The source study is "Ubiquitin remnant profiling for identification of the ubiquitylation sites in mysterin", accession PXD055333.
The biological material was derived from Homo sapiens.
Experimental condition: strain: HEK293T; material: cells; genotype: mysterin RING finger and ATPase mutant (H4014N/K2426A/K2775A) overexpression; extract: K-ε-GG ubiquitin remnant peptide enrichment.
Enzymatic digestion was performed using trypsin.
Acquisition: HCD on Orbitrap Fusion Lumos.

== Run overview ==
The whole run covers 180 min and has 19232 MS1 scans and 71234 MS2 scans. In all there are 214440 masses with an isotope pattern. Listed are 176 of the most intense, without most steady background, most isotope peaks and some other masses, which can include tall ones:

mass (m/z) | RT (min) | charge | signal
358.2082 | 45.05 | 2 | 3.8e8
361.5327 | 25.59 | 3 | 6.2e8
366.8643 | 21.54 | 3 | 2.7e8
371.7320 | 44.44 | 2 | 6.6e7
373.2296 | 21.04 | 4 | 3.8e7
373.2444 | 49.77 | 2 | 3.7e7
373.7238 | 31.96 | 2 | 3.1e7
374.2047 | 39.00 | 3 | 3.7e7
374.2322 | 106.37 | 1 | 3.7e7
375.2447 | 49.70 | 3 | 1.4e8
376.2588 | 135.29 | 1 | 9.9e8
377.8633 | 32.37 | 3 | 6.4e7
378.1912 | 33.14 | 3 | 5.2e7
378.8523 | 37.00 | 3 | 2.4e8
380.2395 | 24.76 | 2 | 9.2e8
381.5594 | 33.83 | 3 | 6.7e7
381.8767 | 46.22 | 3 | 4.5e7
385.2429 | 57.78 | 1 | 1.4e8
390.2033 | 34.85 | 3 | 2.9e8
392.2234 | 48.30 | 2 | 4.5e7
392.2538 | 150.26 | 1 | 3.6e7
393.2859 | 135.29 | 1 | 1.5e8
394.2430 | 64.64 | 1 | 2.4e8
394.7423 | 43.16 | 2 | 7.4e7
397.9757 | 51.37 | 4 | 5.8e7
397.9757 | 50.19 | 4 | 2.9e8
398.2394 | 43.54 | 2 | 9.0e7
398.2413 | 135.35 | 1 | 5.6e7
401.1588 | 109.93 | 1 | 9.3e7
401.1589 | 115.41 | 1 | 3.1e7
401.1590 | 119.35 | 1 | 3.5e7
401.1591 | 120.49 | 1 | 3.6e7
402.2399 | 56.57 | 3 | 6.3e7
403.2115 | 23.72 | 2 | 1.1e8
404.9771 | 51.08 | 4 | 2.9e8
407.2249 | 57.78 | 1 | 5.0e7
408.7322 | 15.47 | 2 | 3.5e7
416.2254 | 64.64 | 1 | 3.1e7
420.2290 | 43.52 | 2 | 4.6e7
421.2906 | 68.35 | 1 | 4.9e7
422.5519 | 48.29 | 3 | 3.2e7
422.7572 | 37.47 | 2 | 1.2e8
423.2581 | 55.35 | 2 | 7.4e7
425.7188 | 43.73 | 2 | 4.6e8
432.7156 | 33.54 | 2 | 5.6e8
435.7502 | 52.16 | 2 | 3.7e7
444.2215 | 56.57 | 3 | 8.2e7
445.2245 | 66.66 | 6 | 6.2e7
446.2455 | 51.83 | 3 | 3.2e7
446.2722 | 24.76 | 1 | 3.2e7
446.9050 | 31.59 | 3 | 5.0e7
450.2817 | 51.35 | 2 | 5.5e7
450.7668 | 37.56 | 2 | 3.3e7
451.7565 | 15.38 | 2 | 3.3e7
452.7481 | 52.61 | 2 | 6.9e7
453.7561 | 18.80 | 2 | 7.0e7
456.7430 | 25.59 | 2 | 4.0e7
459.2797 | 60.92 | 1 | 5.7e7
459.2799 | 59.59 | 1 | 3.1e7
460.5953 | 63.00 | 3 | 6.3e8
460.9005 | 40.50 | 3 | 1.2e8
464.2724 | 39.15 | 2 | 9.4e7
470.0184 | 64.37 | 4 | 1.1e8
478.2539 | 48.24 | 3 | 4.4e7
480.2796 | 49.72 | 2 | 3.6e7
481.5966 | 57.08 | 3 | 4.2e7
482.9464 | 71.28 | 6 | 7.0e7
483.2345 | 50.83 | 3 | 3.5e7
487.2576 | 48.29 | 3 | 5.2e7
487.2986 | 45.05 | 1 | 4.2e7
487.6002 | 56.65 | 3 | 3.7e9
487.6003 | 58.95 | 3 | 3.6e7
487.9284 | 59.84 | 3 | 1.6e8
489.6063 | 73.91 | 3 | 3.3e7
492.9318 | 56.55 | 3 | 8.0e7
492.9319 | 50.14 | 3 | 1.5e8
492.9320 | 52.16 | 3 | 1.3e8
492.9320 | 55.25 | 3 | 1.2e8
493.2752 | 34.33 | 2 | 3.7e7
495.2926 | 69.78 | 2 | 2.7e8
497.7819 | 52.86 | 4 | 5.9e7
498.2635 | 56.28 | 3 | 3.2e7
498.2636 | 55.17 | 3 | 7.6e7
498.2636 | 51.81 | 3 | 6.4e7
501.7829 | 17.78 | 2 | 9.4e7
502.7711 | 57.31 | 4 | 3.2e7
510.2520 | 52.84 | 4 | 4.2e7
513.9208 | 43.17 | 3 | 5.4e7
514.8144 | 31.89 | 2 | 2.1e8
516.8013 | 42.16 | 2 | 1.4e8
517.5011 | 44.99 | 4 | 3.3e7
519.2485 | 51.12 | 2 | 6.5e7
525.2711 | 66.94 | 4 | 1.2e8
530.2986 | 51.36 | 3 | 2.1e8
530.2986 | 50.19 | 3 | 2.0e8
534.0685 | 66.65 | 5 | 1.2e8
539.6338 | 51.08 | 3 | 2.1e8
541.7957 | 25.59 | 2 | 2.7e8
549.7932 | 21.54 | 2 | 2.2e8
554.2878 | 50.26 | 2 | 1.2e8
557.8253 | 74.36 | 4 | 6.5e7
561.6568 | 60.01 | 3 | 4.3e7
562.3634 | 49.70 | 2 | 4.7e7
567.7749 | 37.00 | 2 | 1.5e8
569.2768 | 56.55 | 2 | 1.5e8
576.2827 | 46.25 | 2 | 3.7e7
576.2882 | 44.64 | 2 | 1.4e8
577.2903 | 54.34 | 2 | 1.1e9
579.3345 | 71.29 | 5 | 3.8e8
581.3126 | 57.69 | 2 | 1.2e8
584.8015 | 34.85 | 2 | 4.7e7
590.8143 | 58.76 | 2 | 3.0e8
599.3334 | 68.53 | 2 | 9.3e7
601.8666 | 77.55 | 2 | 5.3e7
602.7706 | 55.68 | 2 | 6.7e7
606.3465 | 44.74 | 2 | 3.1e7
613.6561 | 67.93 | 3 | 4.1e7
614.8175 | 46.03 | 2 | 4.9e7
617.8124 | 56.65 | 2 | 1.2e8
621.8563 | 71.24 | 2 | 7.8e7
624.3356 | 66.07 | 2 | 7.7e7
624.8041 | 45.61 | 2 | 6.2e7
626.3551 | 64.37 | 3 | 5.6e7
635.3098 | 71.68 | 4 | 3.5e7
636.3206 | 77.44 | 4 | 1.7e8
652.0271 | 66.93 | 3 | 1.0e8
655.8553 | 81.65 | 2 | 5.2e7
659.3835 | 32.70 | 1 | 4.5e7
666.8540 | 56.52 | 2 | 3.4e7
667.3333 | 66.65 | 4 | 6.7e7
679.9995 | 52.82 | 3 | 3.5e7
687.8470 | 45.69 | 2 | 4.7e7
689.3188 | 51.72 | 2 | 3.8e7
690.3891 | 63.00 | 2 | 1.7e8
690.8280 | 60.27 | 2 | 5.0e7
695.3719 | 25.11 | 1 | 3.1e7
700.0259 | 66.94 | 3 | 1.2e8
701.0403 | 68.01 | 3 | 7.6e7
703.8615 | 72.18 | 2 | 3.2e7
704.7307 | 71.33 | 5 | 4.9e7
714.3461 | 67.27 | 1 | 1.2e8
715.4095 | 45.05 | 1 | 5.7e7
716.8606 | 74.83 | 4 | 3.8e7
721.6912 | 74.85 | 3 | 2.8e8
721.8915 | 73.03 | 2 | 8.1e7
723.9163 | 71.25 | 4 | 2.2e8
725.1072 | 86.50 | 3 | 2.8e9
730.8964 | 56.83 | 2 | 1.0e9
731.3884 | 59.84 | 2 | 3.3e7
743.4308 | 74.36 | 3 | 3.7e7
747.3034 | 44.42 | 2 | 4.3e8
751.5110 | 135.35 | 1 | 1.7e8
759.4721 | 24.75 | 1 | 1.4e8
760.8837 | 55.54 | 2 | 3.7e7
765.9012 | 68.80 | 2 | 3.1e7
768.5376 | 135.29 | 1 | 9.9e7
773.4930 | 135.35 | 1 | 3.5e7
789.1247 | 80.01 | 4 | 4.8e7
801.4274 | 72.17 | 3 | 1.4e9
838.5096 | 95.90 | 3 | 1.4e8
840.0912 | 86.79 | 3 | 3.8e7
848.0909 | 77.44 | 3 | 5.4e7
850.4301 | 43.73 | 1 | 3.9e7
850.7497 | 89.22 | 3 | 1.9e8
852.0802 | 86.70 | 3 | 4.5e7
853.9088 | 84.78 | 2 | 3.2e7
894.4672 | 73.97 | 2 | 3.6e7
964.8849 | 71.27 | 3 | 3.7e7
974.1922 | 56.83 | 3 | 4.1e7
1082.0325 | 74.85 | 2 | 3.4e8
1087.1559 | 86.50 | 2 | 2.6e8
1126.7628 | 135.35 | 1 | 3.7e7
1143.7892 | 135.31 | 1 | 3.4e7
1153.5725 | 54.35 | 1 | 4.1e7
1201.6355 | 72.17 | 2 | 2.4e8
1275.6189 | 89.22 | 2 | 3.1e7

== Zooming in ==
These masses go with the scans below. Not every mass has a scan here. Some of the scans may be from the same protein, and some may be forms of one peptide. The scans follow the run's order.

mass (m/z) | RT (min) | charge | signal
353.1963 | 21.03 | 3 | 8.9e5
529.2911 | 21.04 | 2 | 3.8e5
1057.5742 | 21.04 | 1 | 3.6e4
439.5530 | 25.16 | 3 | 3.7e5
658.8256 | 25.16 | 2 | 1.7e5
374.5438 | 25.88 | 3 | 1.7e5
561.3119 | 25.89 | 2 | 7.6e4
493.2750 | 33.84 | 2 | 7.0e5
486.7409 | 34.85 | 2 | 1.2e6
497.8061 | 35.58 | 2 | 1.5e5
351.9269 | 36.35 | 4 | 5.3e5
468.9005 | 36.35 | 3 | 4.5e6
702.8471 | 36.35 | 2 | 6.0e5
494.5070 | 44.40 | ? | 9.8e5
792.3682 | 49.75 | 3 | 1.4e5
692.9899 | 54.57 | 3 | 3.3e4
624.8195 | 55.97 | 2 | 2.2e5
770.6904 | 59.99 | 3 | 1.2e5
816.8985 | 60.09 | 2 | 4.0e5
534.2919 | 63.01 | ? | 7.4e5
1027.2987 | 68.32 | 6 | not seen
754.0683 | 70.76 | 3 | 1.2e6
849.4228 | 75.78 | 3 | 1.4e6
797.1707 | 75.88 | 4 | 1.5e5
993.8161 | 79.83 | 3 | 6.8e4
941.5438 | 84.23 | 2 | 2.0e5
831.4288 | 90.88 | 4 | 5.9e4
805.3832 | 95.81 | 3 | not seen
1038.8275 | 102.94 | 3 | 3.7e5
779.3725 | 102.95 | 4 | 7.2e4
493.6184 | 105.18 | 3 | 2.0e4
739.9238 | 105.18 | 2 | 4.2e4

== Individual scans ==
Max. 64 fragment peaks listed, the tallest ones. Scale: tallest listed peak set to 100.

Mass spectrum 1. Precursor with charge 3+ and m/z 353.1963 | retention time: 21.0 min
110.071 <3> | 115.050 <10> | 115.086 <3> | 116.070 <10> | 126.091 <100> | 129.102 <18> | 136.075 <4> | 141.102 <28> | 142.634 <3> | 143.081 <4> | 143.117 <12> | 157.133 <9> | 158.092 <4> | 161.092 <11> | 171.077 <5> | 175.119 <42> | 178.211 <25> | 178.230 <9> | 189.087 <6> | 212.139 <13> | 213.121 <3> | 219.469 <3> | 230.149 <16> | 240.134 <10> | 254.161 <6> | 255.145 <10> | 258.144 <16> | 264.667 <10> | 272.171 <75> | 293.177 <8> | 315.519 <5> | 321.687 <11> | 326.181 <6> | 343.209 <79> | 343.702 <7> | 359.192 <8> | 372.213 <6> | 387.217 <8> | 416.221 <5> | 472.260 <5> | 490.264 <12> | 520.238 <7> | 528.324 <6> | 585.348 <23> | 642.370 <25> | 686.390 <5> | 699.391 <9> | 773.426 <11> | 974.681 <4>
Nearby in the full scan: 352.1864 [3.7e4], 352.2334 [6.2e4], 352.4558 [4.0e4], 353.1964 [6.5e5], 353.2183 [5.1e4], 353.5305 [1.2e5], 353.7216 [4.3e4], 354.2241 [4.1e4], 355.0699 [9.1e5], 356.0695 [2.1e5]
Leading candidate: TKEGKGPNAR (85%); TKEGKGNPAR (5%)
These differ by one swap of neighbours.
Source protein: Chromodomain-helicase-DNA-binding protein 4 (CHD4, Q14839)
Fragment assignments, assuming the first:
110.071 <3> "?" | 115.050 <10> "?" | 115.086 <3> "?" | 116.070 <10> "?" | 126.091 <100> "?" | 129.102 <18> "?" | 136.075 <4> "?" | 141.102 <28> "?" | 142.634 <3> "?" | 143.081 <4> "?" | 143.117 <12> "?" | 157.133 <9> "?" | 158.092 <4> "y1-NH3" | 161.092 <11> "?" | 171.077 <5> "?" | 175.119 <42> "y1" | 178.211 <25> "?" | 178.230 <9> "?" | 189.087 <6> "?" | 212.139 <13> "b2-H2O" | 213.121 <3> "b2-NH3" | 219.469 <3> "?" | 230.149 <16> "b2" | 240.134 <10> "?" | 254.161 <6> "?" | 255.145 <10> "?" | 258.144 <16> "?" | 264.667 <10> "?" | 272.171 <75> "?" | 293.177 <8> "?" | 315.519 <5> "?" | 321.687 <11> "y6^2" | 326.181 <6> "?" | 343.209 <79> "?" | 343.702 <7> "?" | 359.192 <8> "b3" | 372.213 <6> "?" | 387.217 <8> "?" | 416.221 <5> "?" | 472.260 <5> "?" | 490.264 <12> "?" | 520.238 <7> "?" | 528.324 <6> "?" | 585.348 <23> "?" | 642.370 <25> "y6" | 686.390 <5> "?" | 699.391 <9> "y7" | 773.426 <11> "?" | 974.681 <4> "?"

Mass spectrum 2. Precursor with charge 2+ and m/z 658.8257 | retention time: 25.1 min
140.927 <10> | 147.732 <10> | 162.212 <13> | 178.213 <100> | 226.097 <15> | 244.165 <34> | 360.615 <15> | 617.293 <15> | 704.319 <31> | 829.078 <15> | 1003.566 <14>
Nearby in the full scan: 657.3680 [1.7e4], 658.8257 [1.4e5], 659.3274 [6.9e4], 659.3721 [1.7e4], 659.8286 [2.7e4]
Leading candidate: EQIK[+114.0429]SSGNDPK (90%)
Source protein: DNA-dependent metalloprotease SPRTN (SPRTN, Q9H040)
Fragment assignments:
140.927 <10> "?" | 147.732 <10> "?" | 162.212 <13> "?" | 178.213 <100> "?" | 226.097 <15> "?" | 244.165 <34> "y2" | 360.615 <15> "?" | 617.293 <15> "y6" | 704.319 <31> "y7" | 829.078 <15> "?" | 1003.566 <14> "?"

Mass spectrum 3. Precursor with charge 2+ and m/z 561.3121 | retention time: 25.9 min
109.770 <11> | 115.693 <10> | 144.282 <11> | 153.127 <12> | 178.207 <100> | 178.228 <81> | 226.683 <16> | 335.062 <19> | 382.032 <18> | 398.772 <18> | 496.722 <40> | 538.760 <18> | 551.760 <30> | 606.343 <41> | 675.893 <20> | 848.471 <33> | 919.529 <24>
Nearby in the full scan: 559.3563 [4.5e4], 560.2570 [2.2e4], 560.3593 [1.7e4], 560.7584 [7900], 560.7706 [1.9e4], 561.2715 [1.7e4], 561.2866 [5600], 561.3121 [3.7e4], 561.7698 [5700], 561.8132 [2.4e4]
Leading candidate: TTAK[+114.0429]LSTSAK (85%); something else (15%)
Source protein: Ubiquitin-conjugating enzyme E2 E3 (UBE2E3, Q969T4)
Fragment assignments:
109.770 <11> "?" | 115.693 <10> "?" | 144.282 <11> "?" | 153.127 <12> "?" | 178.207 <100> "?" | 178.228 <81> "?" | 226.683 <16> "?" | 335.062 <19> "?" | 382.032 <18> "?" | 398.772 <18> "?" | 496.722 <40> "?" | 538.760 <18> "?" | 551.760 <30> "?" | 606.343 <41> "y6" | 675.893 <20> "?" | 848.471 <33> "y7" | 919.529 <24> "y8"

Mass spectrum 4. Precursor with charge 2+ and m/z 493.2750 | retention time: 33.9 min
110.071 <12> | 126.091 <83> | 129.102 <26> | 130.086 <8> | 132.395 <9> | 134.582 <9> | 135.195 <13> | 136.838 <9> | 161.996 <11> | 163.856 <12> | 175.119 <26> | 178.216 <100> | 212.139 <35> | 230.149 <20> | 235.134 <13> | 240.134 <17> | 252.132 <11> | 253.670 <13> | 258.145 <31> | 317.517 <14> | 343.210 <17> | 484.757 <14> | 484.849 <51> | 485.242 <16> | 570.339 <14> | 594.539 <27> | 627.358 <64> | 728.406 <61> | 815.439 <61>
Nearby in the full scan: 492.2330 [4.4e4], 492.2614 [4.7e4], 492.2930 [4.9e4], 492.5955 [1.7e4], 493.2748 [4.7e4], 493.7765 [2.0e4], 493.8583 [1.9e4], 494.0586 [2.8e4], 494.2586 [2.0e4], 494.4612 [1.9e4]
Leading candidate: no peptide assigned

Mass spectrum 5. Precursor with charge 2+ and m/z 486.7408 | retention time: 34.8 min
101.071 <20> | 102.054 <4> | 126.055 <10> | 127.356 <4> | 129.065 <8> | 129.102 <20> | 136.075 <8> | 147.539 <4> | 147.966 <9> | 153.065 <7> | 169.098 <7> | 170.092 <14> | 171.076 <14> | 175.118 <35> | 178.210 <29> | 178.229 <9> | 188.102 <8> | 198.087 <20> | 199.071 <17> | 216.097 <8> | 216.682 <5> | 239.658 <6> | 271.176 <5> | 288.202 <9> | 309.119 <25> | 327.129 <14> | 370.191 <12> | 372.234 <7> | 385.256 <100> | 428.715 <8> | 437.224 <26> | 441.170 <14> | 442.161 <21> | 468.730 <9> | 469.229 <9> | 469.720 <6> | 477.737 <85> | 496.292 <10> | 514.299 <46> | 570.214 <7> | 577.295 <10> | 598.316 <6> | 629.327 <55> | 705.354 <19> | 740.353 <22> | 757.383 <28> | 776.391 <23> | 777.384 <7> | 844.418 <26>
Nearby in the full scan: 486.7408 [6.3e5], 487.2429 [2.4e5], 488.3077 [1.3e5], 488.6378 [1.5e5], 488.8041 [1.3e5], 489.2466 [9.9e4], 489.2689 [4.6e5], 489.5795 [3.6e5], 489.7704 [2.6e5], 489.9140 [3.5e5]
Leading candidate: QSQDEPLR (99%)
Source protein: TAR DNA-binding protein 43 (TARDBP, Q13148)
Fragment assignments:
101.071 <20> "a1" | 102.054 <4> "immonium E" | 126.055 <10> "?" | 127.356 <4> "?" | 129.065 <8> "?" | 129.102 <20> "?" | 136.075 <8> "?" | 147.539 <4> "?" | 147.966 <9> "?" | 153.065 <7> "?" | 169.098 <7> "?" | 170.092 <14> "?" | 171.076 <14> "?" | 175.118 <35> "y1" | 178.210 <29> "?" | 178.229 <9> "?" | 188.102 <8> "a2" | 198.087 <20> "b2-H2O" | 199.071 <17> "b2-NH3" | 216.097 <8> "b2" | 216.682 <5> "?" | 239.658 <6> "?" | 271.176 <5> "y2-NH3" | 288.202 <9> "y2" | 309.119 <25> "?" | 327.129 <14> "b3-NH3" | 370.191 <12> "y6-H2O^2" | 372.234 <7> "?" | 385.256 <100> "y3" | 428.715 <8> "?" | 437.224 <26> "?" | 441.170 <14> "b4-H2O" | 442.161 <21> "b4-NH3" | 468.730 <9> "?" | 469.229 <9> "?" | 469.720 <6> "?" | 477.737 <85> "parent-H2O^2" | 496.292 <10> "y4-H2O" | 514.299 <46> "y4" | 570.214 <7> "b5-H2O" | 577.295 <10> "?" | 598.316 <6> "?" | 629.327 <55> "y5" | 705.354 <19> "?" | 740.353 <22> "y6-NH3" | 757.383 <28> "y6" | 776.391 <23> "?" | 777.384 <7> "?" | 844.418 <26> "y7"

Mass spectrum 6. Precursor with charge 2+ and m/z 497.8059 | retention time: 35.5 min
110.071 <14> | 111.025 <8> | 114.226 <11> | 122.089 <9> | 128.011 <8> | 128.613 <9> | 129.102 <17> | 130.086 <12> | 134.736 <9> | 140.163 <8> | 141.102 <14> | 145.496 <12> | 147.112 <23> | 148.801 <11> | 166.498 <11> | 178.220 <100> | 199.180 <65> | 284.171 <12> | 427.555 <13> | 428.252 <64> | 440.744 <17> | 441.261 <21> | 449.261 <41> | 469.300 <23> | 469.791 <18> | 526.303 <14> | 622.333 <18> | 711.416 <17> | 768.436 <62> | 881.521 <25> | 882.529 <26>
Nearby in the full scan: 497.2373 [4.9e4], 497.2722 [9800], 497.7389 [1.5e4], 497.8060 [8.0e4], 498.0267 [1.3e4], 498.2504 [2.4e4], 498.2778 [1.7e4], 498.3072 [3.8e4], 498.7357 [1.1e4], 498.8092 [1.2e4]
Leading candidate: LLELK[+114.0429]HK (50%); IIELK[+114.0429]HK (50%)
Mass alone cannot separate the I and L versions.
Source protein: Protein phosphatase 1 regulatory inhibitor subunit 16B (PPP1R16B, Q96T49) (or a close relative)
Fragment assignments, assuming the first:
110.071 <14> "immonium H" | 111.025 <8> "?" | 114.226 <11> "?" | 122.089 <9> "?" | 128.011 <8> "?" | 128.613 <9> "?" | 129.102 <17> "y1-H2O" | 130.086 <12> "y1-NH3" | 134.736 <9> "?" | 140.163 <8> "?" | 141.102 <14> "?" | 145.496 <12> "?" | 147.112 <23> "y1" | 148.801 <11> "?" | 166.498 <11> "?" | 178.220 <100> "?" | 199.180 <65> "a2" | 284.171 <12> "y2" | 427.555 <13> "?" | 428.252 <64> "?" | 440.744 <17> "?" | 441.261 <21> "y6^2" | 449.261 <41> "?" | 469.300 <23> "b4" | 469.791 <18> "?" | 526.303 <14> "y3" | 622.333 <18> "?" | 711.416 <17> "?" | 768.436 <62> "y5" | 881.521 <25> "y6" | 882.529 <26> "y6 13C"

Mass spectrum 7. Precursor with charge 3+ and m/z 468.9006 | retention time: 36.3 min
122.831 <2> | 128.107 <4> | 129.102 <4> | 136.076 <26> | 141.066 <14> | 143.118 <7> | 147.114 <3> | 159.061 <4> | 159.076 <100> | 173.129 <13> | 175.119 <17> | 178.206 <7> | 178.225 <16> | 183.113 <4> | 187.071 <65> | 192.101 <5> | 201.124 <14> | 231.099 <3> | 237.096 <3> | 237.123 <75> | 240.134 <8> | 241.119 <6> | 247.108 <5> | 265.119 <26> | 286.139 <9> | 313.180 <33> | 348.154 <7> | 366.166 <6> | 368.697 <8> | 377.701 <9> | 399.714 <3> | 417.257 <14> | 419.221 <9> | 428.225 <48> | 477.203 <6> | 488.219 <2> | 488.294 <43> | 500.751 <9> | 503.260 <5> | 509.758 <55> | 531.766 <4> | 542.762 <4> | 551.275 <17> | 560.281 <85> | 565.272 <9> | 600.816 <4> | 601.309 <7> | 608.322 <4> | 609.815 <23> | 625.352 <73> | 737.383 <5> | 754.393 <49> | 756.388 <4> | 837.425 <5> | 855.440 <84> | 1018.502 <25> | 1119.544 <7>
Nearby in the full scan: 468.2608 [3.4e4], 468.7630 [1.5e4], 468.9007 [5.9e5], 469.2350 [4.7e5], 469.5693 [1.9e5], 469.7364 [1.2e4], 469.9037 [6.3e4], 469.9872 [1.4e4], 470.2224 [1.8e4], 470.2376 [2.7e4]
Leading candidate: DAVTYTEHAK[+114.0429]R (99%)
Source protein: Histone H4 (H4C1, P62805)
Fragment assignments:
122.831 <2> "?" | 128.107 <4> "?" | 129.102 <4> "?" | 136.076 <26> "immonium Y" | 141.066 <14> "?" | 143.118 <7> "?" | 147.114 <3> "?" | 159.061 <4> "?" | 159.076 <100> "a2" | 173.129 <13> "internal-VT-CO" | 175.119 <17> "y1" | 178.206 <7> "?" | 178.225 <16> "?" | 183.113 <4> "internal-VT-H2O" | 187.071 <65> "b2" | 192.101 <5> "?" | 201.124 <14> "internal-VT" | 231.099 <3> "internal-TE" | 237.096 <3> "?" | 237.123 <75> "internal-TY-CO" | 240.134 <8> "?" | 241.119 <6> "?" | 247.108 <5> "internal-TY-H2O" | 265.119 <26> "internal-TY" | 286.139 <9> "b3" | 313.180 <33> "y4^2" | 348.154 <7> "internal-TYT-H2O" | 366.166 <6> "internal-TYT" | 368.697 <8> "y5-H2O^2" | 377.701 <9> "y5^2" | 399.714 <3> "?" | 417.257 <14> "y2" | 419.221 <9> "y6-H2O^2" | 428.225 <48> "y6^2" | 477.203 <6> "?" | 488.219 <2> "?" | 488.294 <43> "y3" | 500.751 <9> "y7-H2O^2" | 503.260 <5> "?" | 509.758 <55> "y7^2" | 531.766 <4> "?" | 542.762 <4> "?" | 551.275 <17> "y8-H2O^2" | 560.281 <85> "y8^2" | 565.272 <9> "?" | 600.816 <4> "?" | 601.309 <7> "?" | 608.322 <4> "y4-NH3" | 609.815 <23> "y9^2" | 625.352 <73> "y4" | 737.383 <5> "?" | 754.393 <49> "y5" | 756.388 <4> "?" | 837.425 <5> "y6-H2O" | 855.440 <84> "y6" | 1018.502 <25> "y7" | 1119.544 <7> "y8"

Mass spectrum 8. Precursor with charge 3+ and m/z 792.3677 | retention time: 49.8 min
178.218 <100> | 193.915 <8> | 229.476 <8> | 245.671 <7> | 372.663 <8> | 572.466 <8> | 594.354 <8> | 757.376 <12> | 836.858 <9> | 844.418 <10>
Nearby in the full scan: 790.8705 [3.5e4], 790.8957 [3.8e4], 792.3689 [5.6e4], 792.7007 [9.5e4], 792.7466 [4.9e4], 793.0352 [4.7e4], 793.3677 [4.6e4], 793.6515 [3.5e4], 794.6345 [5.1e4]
Leading candidate: WC[+57.0215]DC[+57.0215]KLPNSK[+114.0429]QSQDEPLR (40%); WC[+57.0215]DC[+57.0215]K[+114.0429]LPNSKQSQDEPLR (15%); something else (45%)
These differ only in where the modification sits.
Source protein: TAR DNA-binding protein 43 (TARDBP, Q13148), if the peptide is right
Fragment assignments, assuming the first:
178.218 <100> "?" | 193.915 <8> "?" | 229.476 <8> "?" | 245.671 <7> "?" | 372.663 <8> "?" | 572.466 <8> "?" | 594.354 <8> "?" | 757.376 <12> "y6" | 836.858 <9> "?" | 844.418 <10> "y7"

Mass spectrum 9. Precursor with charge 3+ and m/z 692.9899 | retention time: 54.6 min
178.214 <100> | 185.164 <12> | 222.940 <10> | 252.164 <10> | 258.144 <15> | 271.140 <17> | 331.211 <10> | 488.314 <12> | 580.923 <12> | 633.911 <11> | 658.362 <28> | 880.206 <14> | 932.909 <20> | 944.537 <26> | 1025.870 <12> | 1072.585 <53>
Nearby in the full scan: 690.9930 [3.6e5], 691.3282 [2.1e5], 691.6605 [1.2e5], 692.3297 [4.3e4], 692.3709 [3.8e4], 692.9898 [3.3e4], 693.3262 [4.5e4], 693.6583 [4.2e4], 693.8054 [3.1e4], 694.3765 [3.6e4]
Leading candidate: none found

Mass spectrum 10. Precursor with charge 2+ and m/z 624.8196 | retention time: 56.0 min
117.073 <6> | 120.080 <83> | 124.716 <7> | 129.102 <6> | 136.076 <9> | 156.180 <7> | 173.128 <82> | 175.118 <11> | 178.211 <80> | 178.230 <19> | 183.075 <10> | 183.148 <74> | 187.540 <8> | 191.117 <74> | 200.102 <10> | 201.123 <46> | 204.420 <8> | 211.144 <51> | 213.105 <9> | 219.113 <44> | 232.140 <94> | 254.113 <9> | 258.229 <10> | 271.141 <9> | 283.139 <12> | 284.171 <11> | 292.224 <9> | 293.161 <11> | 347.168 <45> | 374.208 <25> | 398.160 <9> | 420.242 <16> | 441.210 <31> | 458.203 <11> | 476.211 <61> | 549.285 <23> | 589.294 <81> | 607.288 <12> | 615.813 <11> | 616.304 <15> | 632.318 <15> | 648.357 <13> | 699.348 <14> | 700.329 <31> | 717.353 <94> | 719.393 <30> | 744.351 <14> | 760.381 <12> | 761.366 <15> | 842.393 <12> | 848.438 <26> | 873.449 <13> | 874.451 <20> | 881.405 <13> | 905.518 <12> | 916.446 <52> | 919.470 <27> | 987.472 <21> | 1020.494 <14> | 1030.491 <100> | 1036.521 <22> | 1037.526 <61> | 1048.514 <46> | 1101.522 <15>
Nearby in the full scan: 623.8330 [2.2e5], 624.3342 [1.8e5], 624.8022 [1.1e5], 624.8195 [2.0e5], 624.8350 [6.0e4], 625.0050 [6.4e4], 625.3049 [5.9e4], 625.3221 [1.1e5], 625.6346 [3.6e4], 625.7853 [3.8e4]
Leading candidate: no reliable match

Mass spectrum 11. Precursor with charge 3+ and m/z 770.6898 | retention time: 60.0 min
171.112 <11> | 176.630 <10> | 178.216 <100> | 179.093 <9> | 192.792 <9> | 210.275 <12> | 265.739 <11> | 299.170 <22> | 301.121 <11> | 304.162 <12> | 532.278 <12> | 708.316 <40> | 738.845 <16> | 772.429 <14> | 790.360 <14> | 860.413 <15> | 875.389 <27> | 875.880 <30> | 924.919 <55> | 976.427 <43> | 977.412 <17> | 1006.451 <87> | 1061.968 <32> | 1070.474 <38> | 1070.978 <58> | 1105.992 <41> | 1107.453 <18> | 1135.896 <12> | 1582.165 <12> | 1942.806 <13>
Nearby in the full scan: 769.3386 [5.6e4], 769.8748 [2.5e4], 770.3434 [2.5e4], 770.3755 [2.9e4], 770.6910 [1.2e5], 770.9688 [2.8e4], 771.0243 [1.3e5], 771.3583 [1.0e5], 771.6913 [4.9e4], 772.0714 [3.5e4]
Leading candidate: VAQYVVREEEMGEEEEVER (99%)
Source protein: Chromodomain-helicase-DNA-binding protein 4 (CHD4, Q14839)
Fragment assignments:
171.112 <11> "b2" | 176.630 <10> "?" | 178.216 <100> "?" | 179.093 <9> "?" | 192.792 <9> "?" | 210.275 <12> "?" | 265.739 <11> "?" | 299.170 <22> "b3" | 301.121 <11> "?" | 304.162 <12> "y2" | 532.278 <12> "y4" | 708.316 <40> "?" | 738.845 <16> "?" | 772.429 <14> "?" | 790.360 <14> "y6" | 860.413 <15> "?" | 875.389 <27> "y14^2" | 875.880 <30> "?" | 924.919 <55> "y15^2" | 976.427 <43> "y8" | 977.412 <17> "?" | 1006.451 <87> "y16^2" | 1061.968 <32> "y17-NH3^2" | 1070.474 <38> "y17^2" | 1070.978 <58> "y17^2 13C" | 1105.992 <41> "y18^2" | 1107.453 <18> "y9" | 1135.896 <12> "?" | 1582.165 <12> "?" | 1942.806 <13> "?"

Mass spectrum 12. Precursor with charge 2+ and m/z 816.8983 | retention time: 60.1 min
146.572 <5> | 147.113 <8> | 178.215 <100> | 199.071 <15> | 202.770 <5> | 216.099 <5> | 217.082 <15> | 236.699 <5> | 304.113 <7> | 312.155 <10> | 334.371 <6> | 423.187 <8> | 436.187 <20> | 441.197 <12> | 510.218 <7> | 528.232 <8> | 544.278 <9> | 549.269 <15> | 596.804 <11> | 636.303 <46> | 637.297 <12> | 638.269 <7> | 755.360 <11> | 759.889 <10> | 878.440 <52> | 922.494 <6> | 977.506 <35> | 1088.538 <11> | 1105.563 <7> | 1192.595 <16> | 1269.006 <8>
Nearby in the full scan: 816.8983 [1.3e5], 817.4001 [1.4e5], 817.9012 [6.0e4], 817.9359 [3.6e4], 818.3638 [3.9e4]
Leading candidate: [-17.0265]-QLSESQVK[+114.0429]SLC[+57.0215]EK (99%)
Source protein: Serine/threonine-protein phosphatase 2A catalytic subunit alpha isoform (PPP2CA, P67775)
Fragment assignments:
146.572 <5> "?" | 147.113 <8> "y1" | 178.215 <100> "?" | 199.071 <15> "internal-SE-H2O" | 202.770 <5> "?" | 216.099 <5> "internal-SQ" | 217.082 <15> "internal-SE" | 236.699 <5> "?" | 304.113 <7> "internal-SES" | 312.155 <10> "b3" | 334.371 <6> "?" | 423.187 <8> "b4-H2O" | 436.187 <20> "y3" | 441.197 <12> "b4" | 510.218 <7> "b5-H2O" | 528.232 <8> "b5" | 544.278 <9> "y8-H2O^2" | 549.269 <15> "y4" | 596.804 <11> "y9^2" | 636.303 <46> "y5" | 637.297 <12> "?" | 638.269 <7> "b6-H2O" | 755.360 <11> "b7" | 759.889 <10> "?" | 878.440 <52> "y6" | 922.494 <6> "?" | 977.506 <35> "y7" | 1088.538 <11> "y8-NH3" | 1105.563 <7> "y8" | 1192.595 <16> "y9" | 1269.006 <8> "?"

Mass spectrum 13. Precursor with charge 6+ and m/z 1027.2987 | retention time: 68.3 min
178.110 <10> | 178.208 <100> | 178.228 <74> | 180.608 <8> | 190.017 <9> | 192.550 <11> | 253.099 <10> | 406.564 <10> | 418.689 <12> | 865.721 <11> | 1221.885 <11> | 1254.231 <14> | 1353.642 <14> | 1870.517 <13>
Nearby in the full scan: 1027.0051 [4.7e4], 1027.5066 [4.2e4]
Leading candidate: unassigned

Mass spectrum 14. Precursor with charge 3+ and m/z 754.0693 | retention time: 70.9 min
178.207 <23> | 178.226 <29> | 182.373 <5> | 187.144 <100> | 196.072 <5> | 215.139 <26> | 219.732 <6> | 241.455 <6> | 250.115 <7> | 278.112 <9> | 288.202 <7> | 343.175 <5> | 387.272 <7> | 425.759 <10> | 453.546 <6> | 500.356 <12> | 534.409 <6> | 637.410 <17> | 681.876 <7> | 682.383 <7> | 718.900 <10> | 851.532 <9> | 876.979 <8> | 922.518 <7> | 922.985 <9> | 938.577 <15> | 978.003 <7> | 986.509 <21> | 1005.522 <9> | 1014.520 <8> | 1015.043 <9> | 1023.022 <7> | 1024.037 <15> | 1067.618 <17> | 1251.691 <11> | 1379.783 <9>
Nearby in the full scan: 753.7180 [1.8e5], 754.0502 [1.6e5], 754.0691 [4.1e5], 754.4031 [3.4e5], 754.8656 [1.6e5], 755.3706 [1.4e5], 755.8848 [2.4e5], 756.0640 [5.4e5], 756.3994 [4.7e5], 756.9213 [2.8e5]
Leading candidate: no peptide assigned

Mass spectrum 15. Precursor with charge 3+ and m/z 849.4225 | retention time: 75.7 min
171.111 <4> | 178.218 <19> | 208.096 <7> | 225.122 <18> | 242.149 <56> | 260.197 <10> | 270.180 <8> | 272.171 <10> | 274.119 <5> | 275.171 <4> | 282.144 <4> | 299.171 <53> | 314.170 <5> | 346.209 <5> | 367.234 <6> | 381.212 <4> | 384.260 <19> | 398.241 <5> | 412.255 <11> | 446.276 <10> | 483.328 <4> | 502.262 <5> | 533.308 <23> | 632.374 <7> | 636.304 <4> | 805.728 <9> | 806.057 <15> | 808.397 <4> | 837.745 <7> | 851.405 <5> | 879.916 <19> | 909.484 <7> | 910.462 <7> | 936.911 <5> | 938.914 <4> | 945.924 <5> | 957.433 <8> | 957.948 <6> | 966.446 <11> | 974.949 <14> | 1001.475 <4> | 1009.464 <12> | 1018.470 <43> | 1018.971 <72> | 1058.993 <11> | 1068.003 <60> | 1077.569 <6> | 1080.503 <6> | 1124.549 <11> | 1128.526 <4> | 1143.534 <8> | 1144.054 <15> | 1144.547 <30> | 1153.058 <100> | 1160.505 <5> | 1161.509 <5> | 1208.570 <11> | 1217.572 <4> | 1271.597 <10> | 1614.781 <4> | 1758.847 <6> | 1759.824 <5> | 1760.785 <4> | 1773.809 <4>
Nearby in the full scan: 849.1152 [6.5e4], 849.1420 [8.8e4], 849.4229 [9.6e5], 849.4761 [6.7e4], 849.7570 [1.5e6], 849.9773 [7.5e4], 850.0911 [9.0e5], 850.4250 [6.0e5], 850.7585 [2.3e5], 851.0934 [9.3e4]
Leading candidate: none found

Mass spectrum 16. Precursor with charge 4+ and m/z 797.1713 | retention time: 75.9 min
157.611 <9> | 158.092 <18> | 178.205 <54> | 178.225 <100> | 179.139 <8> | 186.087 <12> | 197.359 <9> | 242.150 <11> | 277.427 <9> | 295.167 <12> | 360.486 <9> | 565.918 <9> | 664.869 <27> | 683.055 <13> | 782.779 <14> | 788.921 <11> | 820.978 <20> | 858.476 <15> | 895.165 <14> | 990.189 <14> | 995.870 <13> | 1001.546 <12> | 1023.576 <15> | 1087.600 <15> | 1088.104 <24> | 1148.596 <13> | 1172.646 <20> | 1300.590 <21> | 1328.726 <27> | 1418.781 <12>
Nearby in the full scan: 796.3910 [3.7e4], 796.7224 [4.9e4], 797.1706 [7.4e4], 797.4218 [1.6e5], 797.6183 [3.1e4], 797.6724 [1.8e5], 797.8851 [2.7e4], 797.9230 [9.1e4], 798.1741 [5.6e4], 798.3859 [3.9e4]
Leading candidate: NAGNEQDLGIQYK[+114.0429]ALKPEVDKLNIMAAK (80%); NAGNEQDLGIQYKALK[+114.0429]PEVDKLNIMAAK (5%)
These differ only in where the modification sits.
Source protein: Catenin alpha-1 (CTNNA1, P35221)
Fragment assignments, assuming the first:
157.611 <9> "?" | 158.092 <18> "a2" | 178.205 <54> "?" | 178.225 <100> "?" | 179.139 <8> "?" | 186.087 <12> "b2" | 197.359 <9> "?" | 242.150 <11> "?" | 277.427 <9> "?" | 295.167 <12> "?" | 360.486 <9> "?" | 565.918 <9> "?" | 664.869 <27> "y12^2" | 683.055 <13> "?" | 782.779 <14> "?" | 788.921 <11> "?" | 820.978 <20> "y15^2" | 858.476 <15> "?" | 895.165 <14> "?" | 990.189 <14> "b26^3" | 995.870 <13> "?" | 1001.546 <12> "?" | 1023.576 <15> "y17^2" | 1087.600 <15> "y18^2" | 1088.104 <24> "y18^2 13C" | 1148.596 <13> "?" | 1172.646 <20> "y20^2" | 1300.590 <21> "?" | 1328.726 <27> "y12" | 1418.781 <12> "?"

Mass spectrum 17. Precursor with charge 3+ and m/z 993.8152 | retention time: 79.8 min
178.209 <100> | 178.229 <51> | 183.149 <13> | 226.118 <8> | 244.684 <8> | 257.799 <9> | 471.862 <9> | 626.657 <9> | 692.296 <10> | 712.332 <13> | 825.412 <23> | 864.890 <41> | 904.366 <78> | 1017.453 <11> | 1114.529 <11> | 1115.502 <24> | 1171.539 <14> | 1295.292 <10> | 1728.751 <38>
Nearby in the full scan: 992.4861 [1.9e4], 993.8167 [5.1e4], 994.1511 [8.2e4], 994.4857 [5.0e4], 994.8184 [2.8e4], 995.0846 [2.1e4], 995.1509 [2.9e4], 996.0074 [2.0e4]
Leading candidate: GIAPIWISGENIPQEK[+114.0429]DIPDC[+57.0215]PC[+57.0215]GAK (60%); something else (40%)
Source protein: Programmed cell death protein 2 (PDCD2, Q16342), if the peptide is right
Fragment assignments:
178.209 <100> "?" | 178.229 <51> "?" | 183.149 <13> "?" | 226.118 <8> "?" | 244.684 <8> "?" | 257.799 <9> "?" | 471.862 <9> "?" | 626.657 <9> "?" | 692.296 <10> "y6" | 712.332 <13> "internal-PQEK[+114.0429]D" | 825.412 <23> "internal-PQEK[+114.0429]DI" | 864.890 <41> "y14^2" | 904.366 <78> "y8" | 1017.453 <11> "y9" | 1114.529 <11> "?" | 1115.502 <24> "?" | 1171.539 <14> "y20^2" | 1295.292 <10> "?" | 1728.751 <38> "y14"

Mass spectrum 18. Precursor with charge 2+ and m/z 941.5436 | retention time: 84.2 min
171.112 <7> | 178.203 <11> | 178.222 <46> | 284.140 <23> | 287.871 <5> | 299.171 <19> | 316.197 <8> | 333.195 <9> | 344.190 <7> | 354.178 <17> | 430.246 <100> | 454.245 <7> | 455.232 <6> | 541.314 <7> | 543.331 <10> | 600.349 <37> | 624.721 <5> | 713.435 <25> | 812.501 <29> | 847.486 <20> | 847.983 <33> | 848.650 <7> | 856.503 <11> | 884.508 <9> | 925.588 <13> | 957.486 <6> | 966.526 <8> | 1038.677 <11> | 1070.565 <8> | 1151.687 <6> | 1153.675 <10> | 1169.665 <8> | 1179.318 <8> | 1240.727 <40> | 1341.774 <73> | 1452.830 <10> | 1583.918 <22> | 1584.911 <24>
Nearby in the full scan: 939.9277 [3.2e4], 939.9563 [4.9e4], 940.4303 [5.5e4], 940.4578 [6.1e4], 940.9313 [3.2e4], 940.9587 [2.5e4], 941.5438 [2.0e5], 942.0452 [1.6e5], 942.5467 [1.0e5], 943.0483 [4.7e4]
Leading candidate: AVQK[+114.0429]TSDLIVLGLPWK (99%)
Source protein: TAR DNA-binding protein 43 (TARDBP, Q13148)
Fragment assignments:
171.112 <7> "b2" | 178.203 <11> "?" | 178.222 <46> "?" | 284.140 <23> "internal-PW" | 287.871 <5> "?" | 299.171 <19> "b3" | 316.197 <8> "internal-K[+114.0429]T-CO" | 333.195 <9> "y2" | 344.190 <7> "internal-K[+114.0429]T" | 354.178 <17> "?" | 430.246 <100> "y3" | 454.245 <7> "internal-GLPW" | 455.232 <6> "?" | 541.314 <7> "b4" | 543.331 <10> "y4" | 600.349 <37> "y5" | 624.721 <5> "?" | 713.435 <25> "y6" | 812.501 <29> "y7" | 847.486 <20> "y14-H2O^2" | 847.983 <33> "y14-NH3^2" | 848.650 <7> "?" | 856.503 <11> "y14^2" | 884.508 <9> "?" | 925.588 <13> "y8" | 957.486 <6> "b8" | 966.526 <8> "?" | 1038.677 <11> "y9" | 1070.565 <8> "b9" | 1151.687 <6> "?" | 1153.675 <10> "y10" | 1169.665 <8> "b10" | 1179.318 <8> "?" | 1240.727 <40> "y11" | 1341.774 <73> "y12" | 1452.830 <10> "b13" | 1583.918 <22> "y13" | 1584.911 <24> "y13 13C"

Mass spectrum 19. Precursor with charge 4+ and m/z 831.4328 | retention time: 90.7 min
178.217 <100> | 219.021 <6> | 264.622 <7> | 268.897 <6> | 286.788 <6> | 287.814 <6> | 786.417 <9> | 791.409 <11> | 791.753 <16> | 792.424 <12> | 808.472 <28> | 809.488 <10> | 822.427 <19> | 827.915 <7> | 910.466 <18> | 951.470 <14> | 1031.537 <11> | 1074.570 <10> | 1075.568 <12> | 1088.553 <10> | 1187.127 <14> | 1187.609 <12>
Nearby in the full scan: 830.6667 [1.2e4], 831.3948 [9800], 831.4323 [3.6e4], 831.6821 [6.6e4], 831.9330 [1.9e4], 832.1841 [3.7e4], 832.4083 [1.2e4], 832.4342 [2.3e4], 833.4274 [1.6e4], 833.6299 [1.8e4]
Leading candidate: LNMHNLVEPVNK[+114.0429]DLEFQLHEPFLLYR (90%)
Source protein: mRNA-decapping enzyme 1A (DCP1A, Q9NPI6)
Fragment assignments:
178.217 <100> "?" | 219.021 <6> "?" | 264.622 <7> "?" | 268.897 <6> "?" | 286.788 <6> "?" | 287.814 <6> "?" | 786.417 <9> "?" | 791.409 <11> "y18^3" | 791.753 <16> "?" | 792.424 <12> "?" | 808.472 <28> "y6" | 809.488 <10> "?" | 822.427 <19> "b7" | 827.915 <7> "?" | 910.466 <18> "y14^2" | 951.470 <14> "b8" | 1031.537 <11> "y15^2" | 1074.570 <10> "y8" | 1075.568 <12> "y8 13C" | 1088.553 <10> "y16^2" | 1187.127 <14> "?" | 1187.609 <12> "?"

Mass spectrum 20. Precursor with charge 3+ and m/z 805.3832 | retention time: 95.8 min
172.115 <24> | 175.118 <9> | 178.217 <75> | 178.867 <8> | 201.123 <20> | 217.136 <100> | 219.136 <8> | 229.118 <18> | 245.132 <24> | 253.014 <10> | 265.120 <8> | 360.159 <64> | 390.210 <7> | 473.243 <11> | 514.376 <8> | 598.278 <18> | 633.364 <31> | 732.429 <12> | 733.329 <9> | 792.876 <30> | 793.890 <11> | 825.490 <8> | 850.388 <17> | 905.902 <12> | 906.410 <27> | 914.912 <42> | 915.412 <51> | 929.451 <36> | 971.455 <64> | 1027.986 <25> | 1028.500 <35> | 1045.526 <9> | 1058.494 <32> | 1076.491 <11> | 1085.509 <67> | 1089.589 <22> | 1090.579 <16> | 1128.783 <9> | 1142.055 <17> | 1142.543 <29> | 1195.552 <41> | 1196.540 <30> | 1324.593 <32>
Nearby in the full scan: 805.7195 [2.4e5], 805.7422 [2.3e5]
Leading candidate: MLDLLEDFLEHEGYK[+114.0429]YER (99%)
Source protein: Chromodomain-helicase-DNA-binding protein 4 (CHD4, Q14839)
Fragment assignments:
172.115 <24> "?" | 175.118 <9> "y1" | 178.217 <75> "?" | 178.867 <8> "?" | 201.123 <20> "internal-LD-CO" | 217.136 <100> "a2" | 219.136 <8> "?" | 229.118 <18> "internal-LD" | 245.132 <24> "b2" | 253.014 <10> "?" | 265.120 <8> "?" | 360.159 <64> "b3" | 390.210 <7> "?" | 473.243 <11> "b4" | 514.376 <8> "?" | 598.278 <18> "y8^2" | 633.364 <31> "?" | 732.429 <12> "?" | 733.329 <9> "?" | 792.876 <30> "y11^2" | 793.890 <11> "?" | 825.490 <8> "?" | 850.388 <17> "y12^2" | 905.902 <12> "y13-H2O^2" | 906.410 <27> "?" | 914.912 <42> "y13^2" | 915.412 <51> "y13^2 13C" | 929.451 <36> "y6" | 971.455 <64> "y14^2" | 1027.986 <25> "?" | 1028.500 <35> "?" | 1045.526 <9> "?" | 1058.494 <32> "y7" | 1076.491 <11> "?" | 1085.509 <67> "y16^2" | 1089.589 <22> "?" | 1090.579 <16> "?" | 1128.783 <9> "?" | 1142.055 <17> "y17^2" | 1142.543 <29> "?" | 1195.552 <41> "y8" | 1196.540 <30> "?" | 1324.593 <32> "y9"

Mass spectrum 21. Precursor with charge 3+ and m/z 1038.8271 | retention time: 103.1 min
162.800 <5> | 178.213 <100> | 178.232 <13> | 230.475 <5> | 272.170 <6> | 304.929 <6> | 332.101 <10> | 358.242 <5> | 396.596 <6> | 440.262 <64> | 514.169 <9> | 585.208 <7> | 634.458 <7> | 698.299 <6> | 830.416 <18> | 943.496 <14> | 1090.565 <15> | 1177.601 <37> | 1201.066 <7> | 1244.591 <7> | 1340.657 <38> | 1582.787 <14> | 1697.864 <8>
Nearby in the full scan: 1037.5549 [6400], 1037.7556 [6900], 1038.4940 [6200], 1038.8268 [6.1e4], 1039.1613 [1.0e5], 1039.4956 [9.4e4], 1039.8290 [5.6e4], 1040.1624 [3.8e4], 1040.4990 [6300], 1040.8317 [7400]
Leading candidate: C[+57.0215]GNQAAIMELDDTLK[+114.0429]YSFLQFDPAPR (90%)
Source protein: Serine/threonine-protein phosphatase 2A catalytic subunit alpha isoform (PPP2CA, P67775) (or a close relative)
Fragment assignments:
162.800 <5> "?" | 178.213 <100> "?" | 178.232 <13> "?" | 230.475 <5> "?" | 272.170 <6> "y2" | 304.929 <6> "?" | 332.101 <10> "b3" | 358.242 <5> "?" | 396.596 <6> "?" | 440.262 <64> "y4" | 514.169 <9> "b5-NH3" | 585.208 <7> "b6-NH3" | 634.458 <7> "?" | 698.299 <6> "b7-NH3" | 830.416 <18> "y7" | 943.496 <14> "y8" | 1090.565 <15> "y9" | 1177.601 <37> "y10" | 1201.066 <7> "?" | 1244.591 <7> "?" | 1340.657 <38> "y11" | 1582.787 <14> "y12" | 1697.864 <8> "?"

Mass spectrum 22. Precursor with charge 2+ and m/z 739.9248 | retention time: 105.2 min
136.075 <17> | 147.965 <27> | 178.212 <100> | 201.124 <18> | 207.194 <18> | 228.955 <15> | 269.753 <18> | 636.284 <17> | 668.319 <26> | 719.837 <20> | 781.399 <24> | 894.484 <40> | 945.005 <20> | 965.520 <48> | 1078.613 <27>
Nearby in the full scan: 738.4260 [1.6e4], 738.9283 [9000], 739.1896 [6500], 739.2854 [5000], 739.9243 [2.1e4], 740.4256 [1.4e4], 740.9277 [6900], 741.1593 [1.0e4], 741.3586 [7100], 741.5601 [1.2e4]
Leading candidate: TVSLLALIMAYQR (99%)
Source protein: General transcription and DNA repair factor IIH helicase subunit XPD (ERCC2, P18074)
Fragment assignments:
136.075 <17> "immonium Y" | 147.965 <27> "?" | 178.212 <100> "?" | 201.124 <18> "b2" | 207.194 <18> "?" | 228.955 <15> "?" | 269.753 <18> "?" | 636.284 <17> "?" | 668.319 <26> "y5" | 719.837 <20> "?" | 781.399 <24> "y6" | 894.484 <40> "y7" | 945.005 <20> "?" | 965.520 <48> "y8" | 1078.613 <27> "y9"

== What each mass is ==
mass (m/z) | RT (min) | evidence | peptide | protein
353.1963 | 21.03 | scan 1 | TKEGKGPNAR | CHD4
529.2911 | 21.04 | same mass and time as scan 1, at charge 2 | TKEGKGPNAR | CHD4
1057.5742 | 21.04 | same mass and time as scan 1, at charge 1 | TKEGKGPNAR | CHD4
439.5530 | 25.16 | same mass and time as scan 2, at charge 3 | EQIK[+114.0429]SSGNDPK | SPRTN
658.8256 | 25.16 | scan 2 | EQIK[+114.0429]SSGNDPK | SPRTN
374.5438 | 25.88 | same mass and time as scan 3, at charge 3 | TTAK[+114.0429]LSTSAK | UBE2E3
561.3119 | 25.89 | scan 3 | TTAK[+114.0429]LSTSAK | UBE2E3
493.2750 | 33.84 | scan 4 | unknown | -
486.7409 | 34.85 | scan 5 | QSQDEPLR | TARDBP
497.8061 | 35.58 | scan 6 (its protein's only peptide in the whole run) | LLELK[+114.0429]HK (I or L uncertain) | PPP1R16B (or a close relative) (rests on one peptide)
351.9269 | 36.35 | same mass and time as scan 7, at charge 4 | DAVTYTEHAK[+114.0429]R | H4C1
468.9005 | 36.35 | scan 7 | DAVTYTEHAK[+114.0429]R | H4C1
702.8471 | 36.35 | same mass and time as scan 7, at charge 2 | DAVTYTEHAK[+114.0429]R | H4C1
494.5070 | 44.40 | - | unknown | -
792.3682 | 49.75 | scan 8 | WC[+57.0215]DC[+57.0215]KLPNSK[+114.0429]QSQDEPLR (only a guess) | TARDBP, if the peptide is right
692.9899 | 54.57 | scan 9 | unknown | -
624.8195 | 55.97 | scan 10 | unknown | -
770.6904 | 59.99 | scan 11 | VAQYVVREEEMGEEEEVER | CHD4
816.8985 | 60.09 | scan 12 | [-17.0265]-QLSESQVK[+114.0429]SLC[+57.0215]EK | PPP2CA
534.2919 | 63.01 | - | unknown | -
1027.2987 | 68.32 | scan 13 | unknown | -
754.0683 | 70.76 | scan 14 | unknown | -
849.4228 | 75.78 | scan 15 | unknown | -
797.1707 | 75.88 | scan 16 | NAGNEQDLGIQYK[+114.0429]ALKPEVDKLNIMAAK (site uncertain) | CTNNA1
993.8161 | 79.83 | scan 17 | GIAPIWISGENIPQEK[+114.0429]DIPDC[+57.0215]PC[+57.0215]GAK (uncertain) | PDCD2, if the peptide is right
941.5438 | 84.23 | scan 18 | AVQK[+114.0429]TSDLIVLGLPWK | TARDBP
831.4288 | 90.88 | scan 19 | LNMHNLVEPVNK[+114.0429]DLEFQLHEPFLLYR | DCP1A
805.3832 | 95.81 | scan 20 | MLDLLEDFLEHEGYK[+114.0429]YER | CHD4
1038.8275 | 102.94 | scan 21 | C[+57.0215]GNQAAIMELDDTLK[+114.0429]YSFLQFDPAPR | PPP2CA (or a close relative)
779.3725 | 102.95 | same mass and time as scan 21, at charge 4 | C[+57.0215]GNQAAIMELDDTLK[+114.0429]YSFLQFDPAPR | PPP2CA (or a close relative)
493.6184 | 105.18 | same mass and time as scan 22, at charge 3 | TVSLLALIMAYQR | ERCC2
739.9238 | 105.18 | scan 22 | TVSLLALIMAYQR | ERCC2

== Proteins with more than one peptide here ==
- Scans 1, 11 and 20: 3 peptides of Chromodomain-helicase-DNA-binding protein 4 (CHD4, Q14839). These scans cover residues 262-271, 1078-1095 and 1282-1300 of its 1912 residues.
- Scans 5 and 18: 2 peptides of TAR DNA-binding protein 43 (TARDBP, Q13148). These scans cover residues 99-114 and 182-189 of its 414 residues. Scan 8 may belong here too.
- Scans 12 and 21: 2 peptides of Serine/threonine-protein phosphatase 2A catalytic subunit alpha isoform (PPP2CA, P67775). These scans cover residues 22-34 and 269-294 of its 309 residues. 1 of the peptides could also come from a close relative.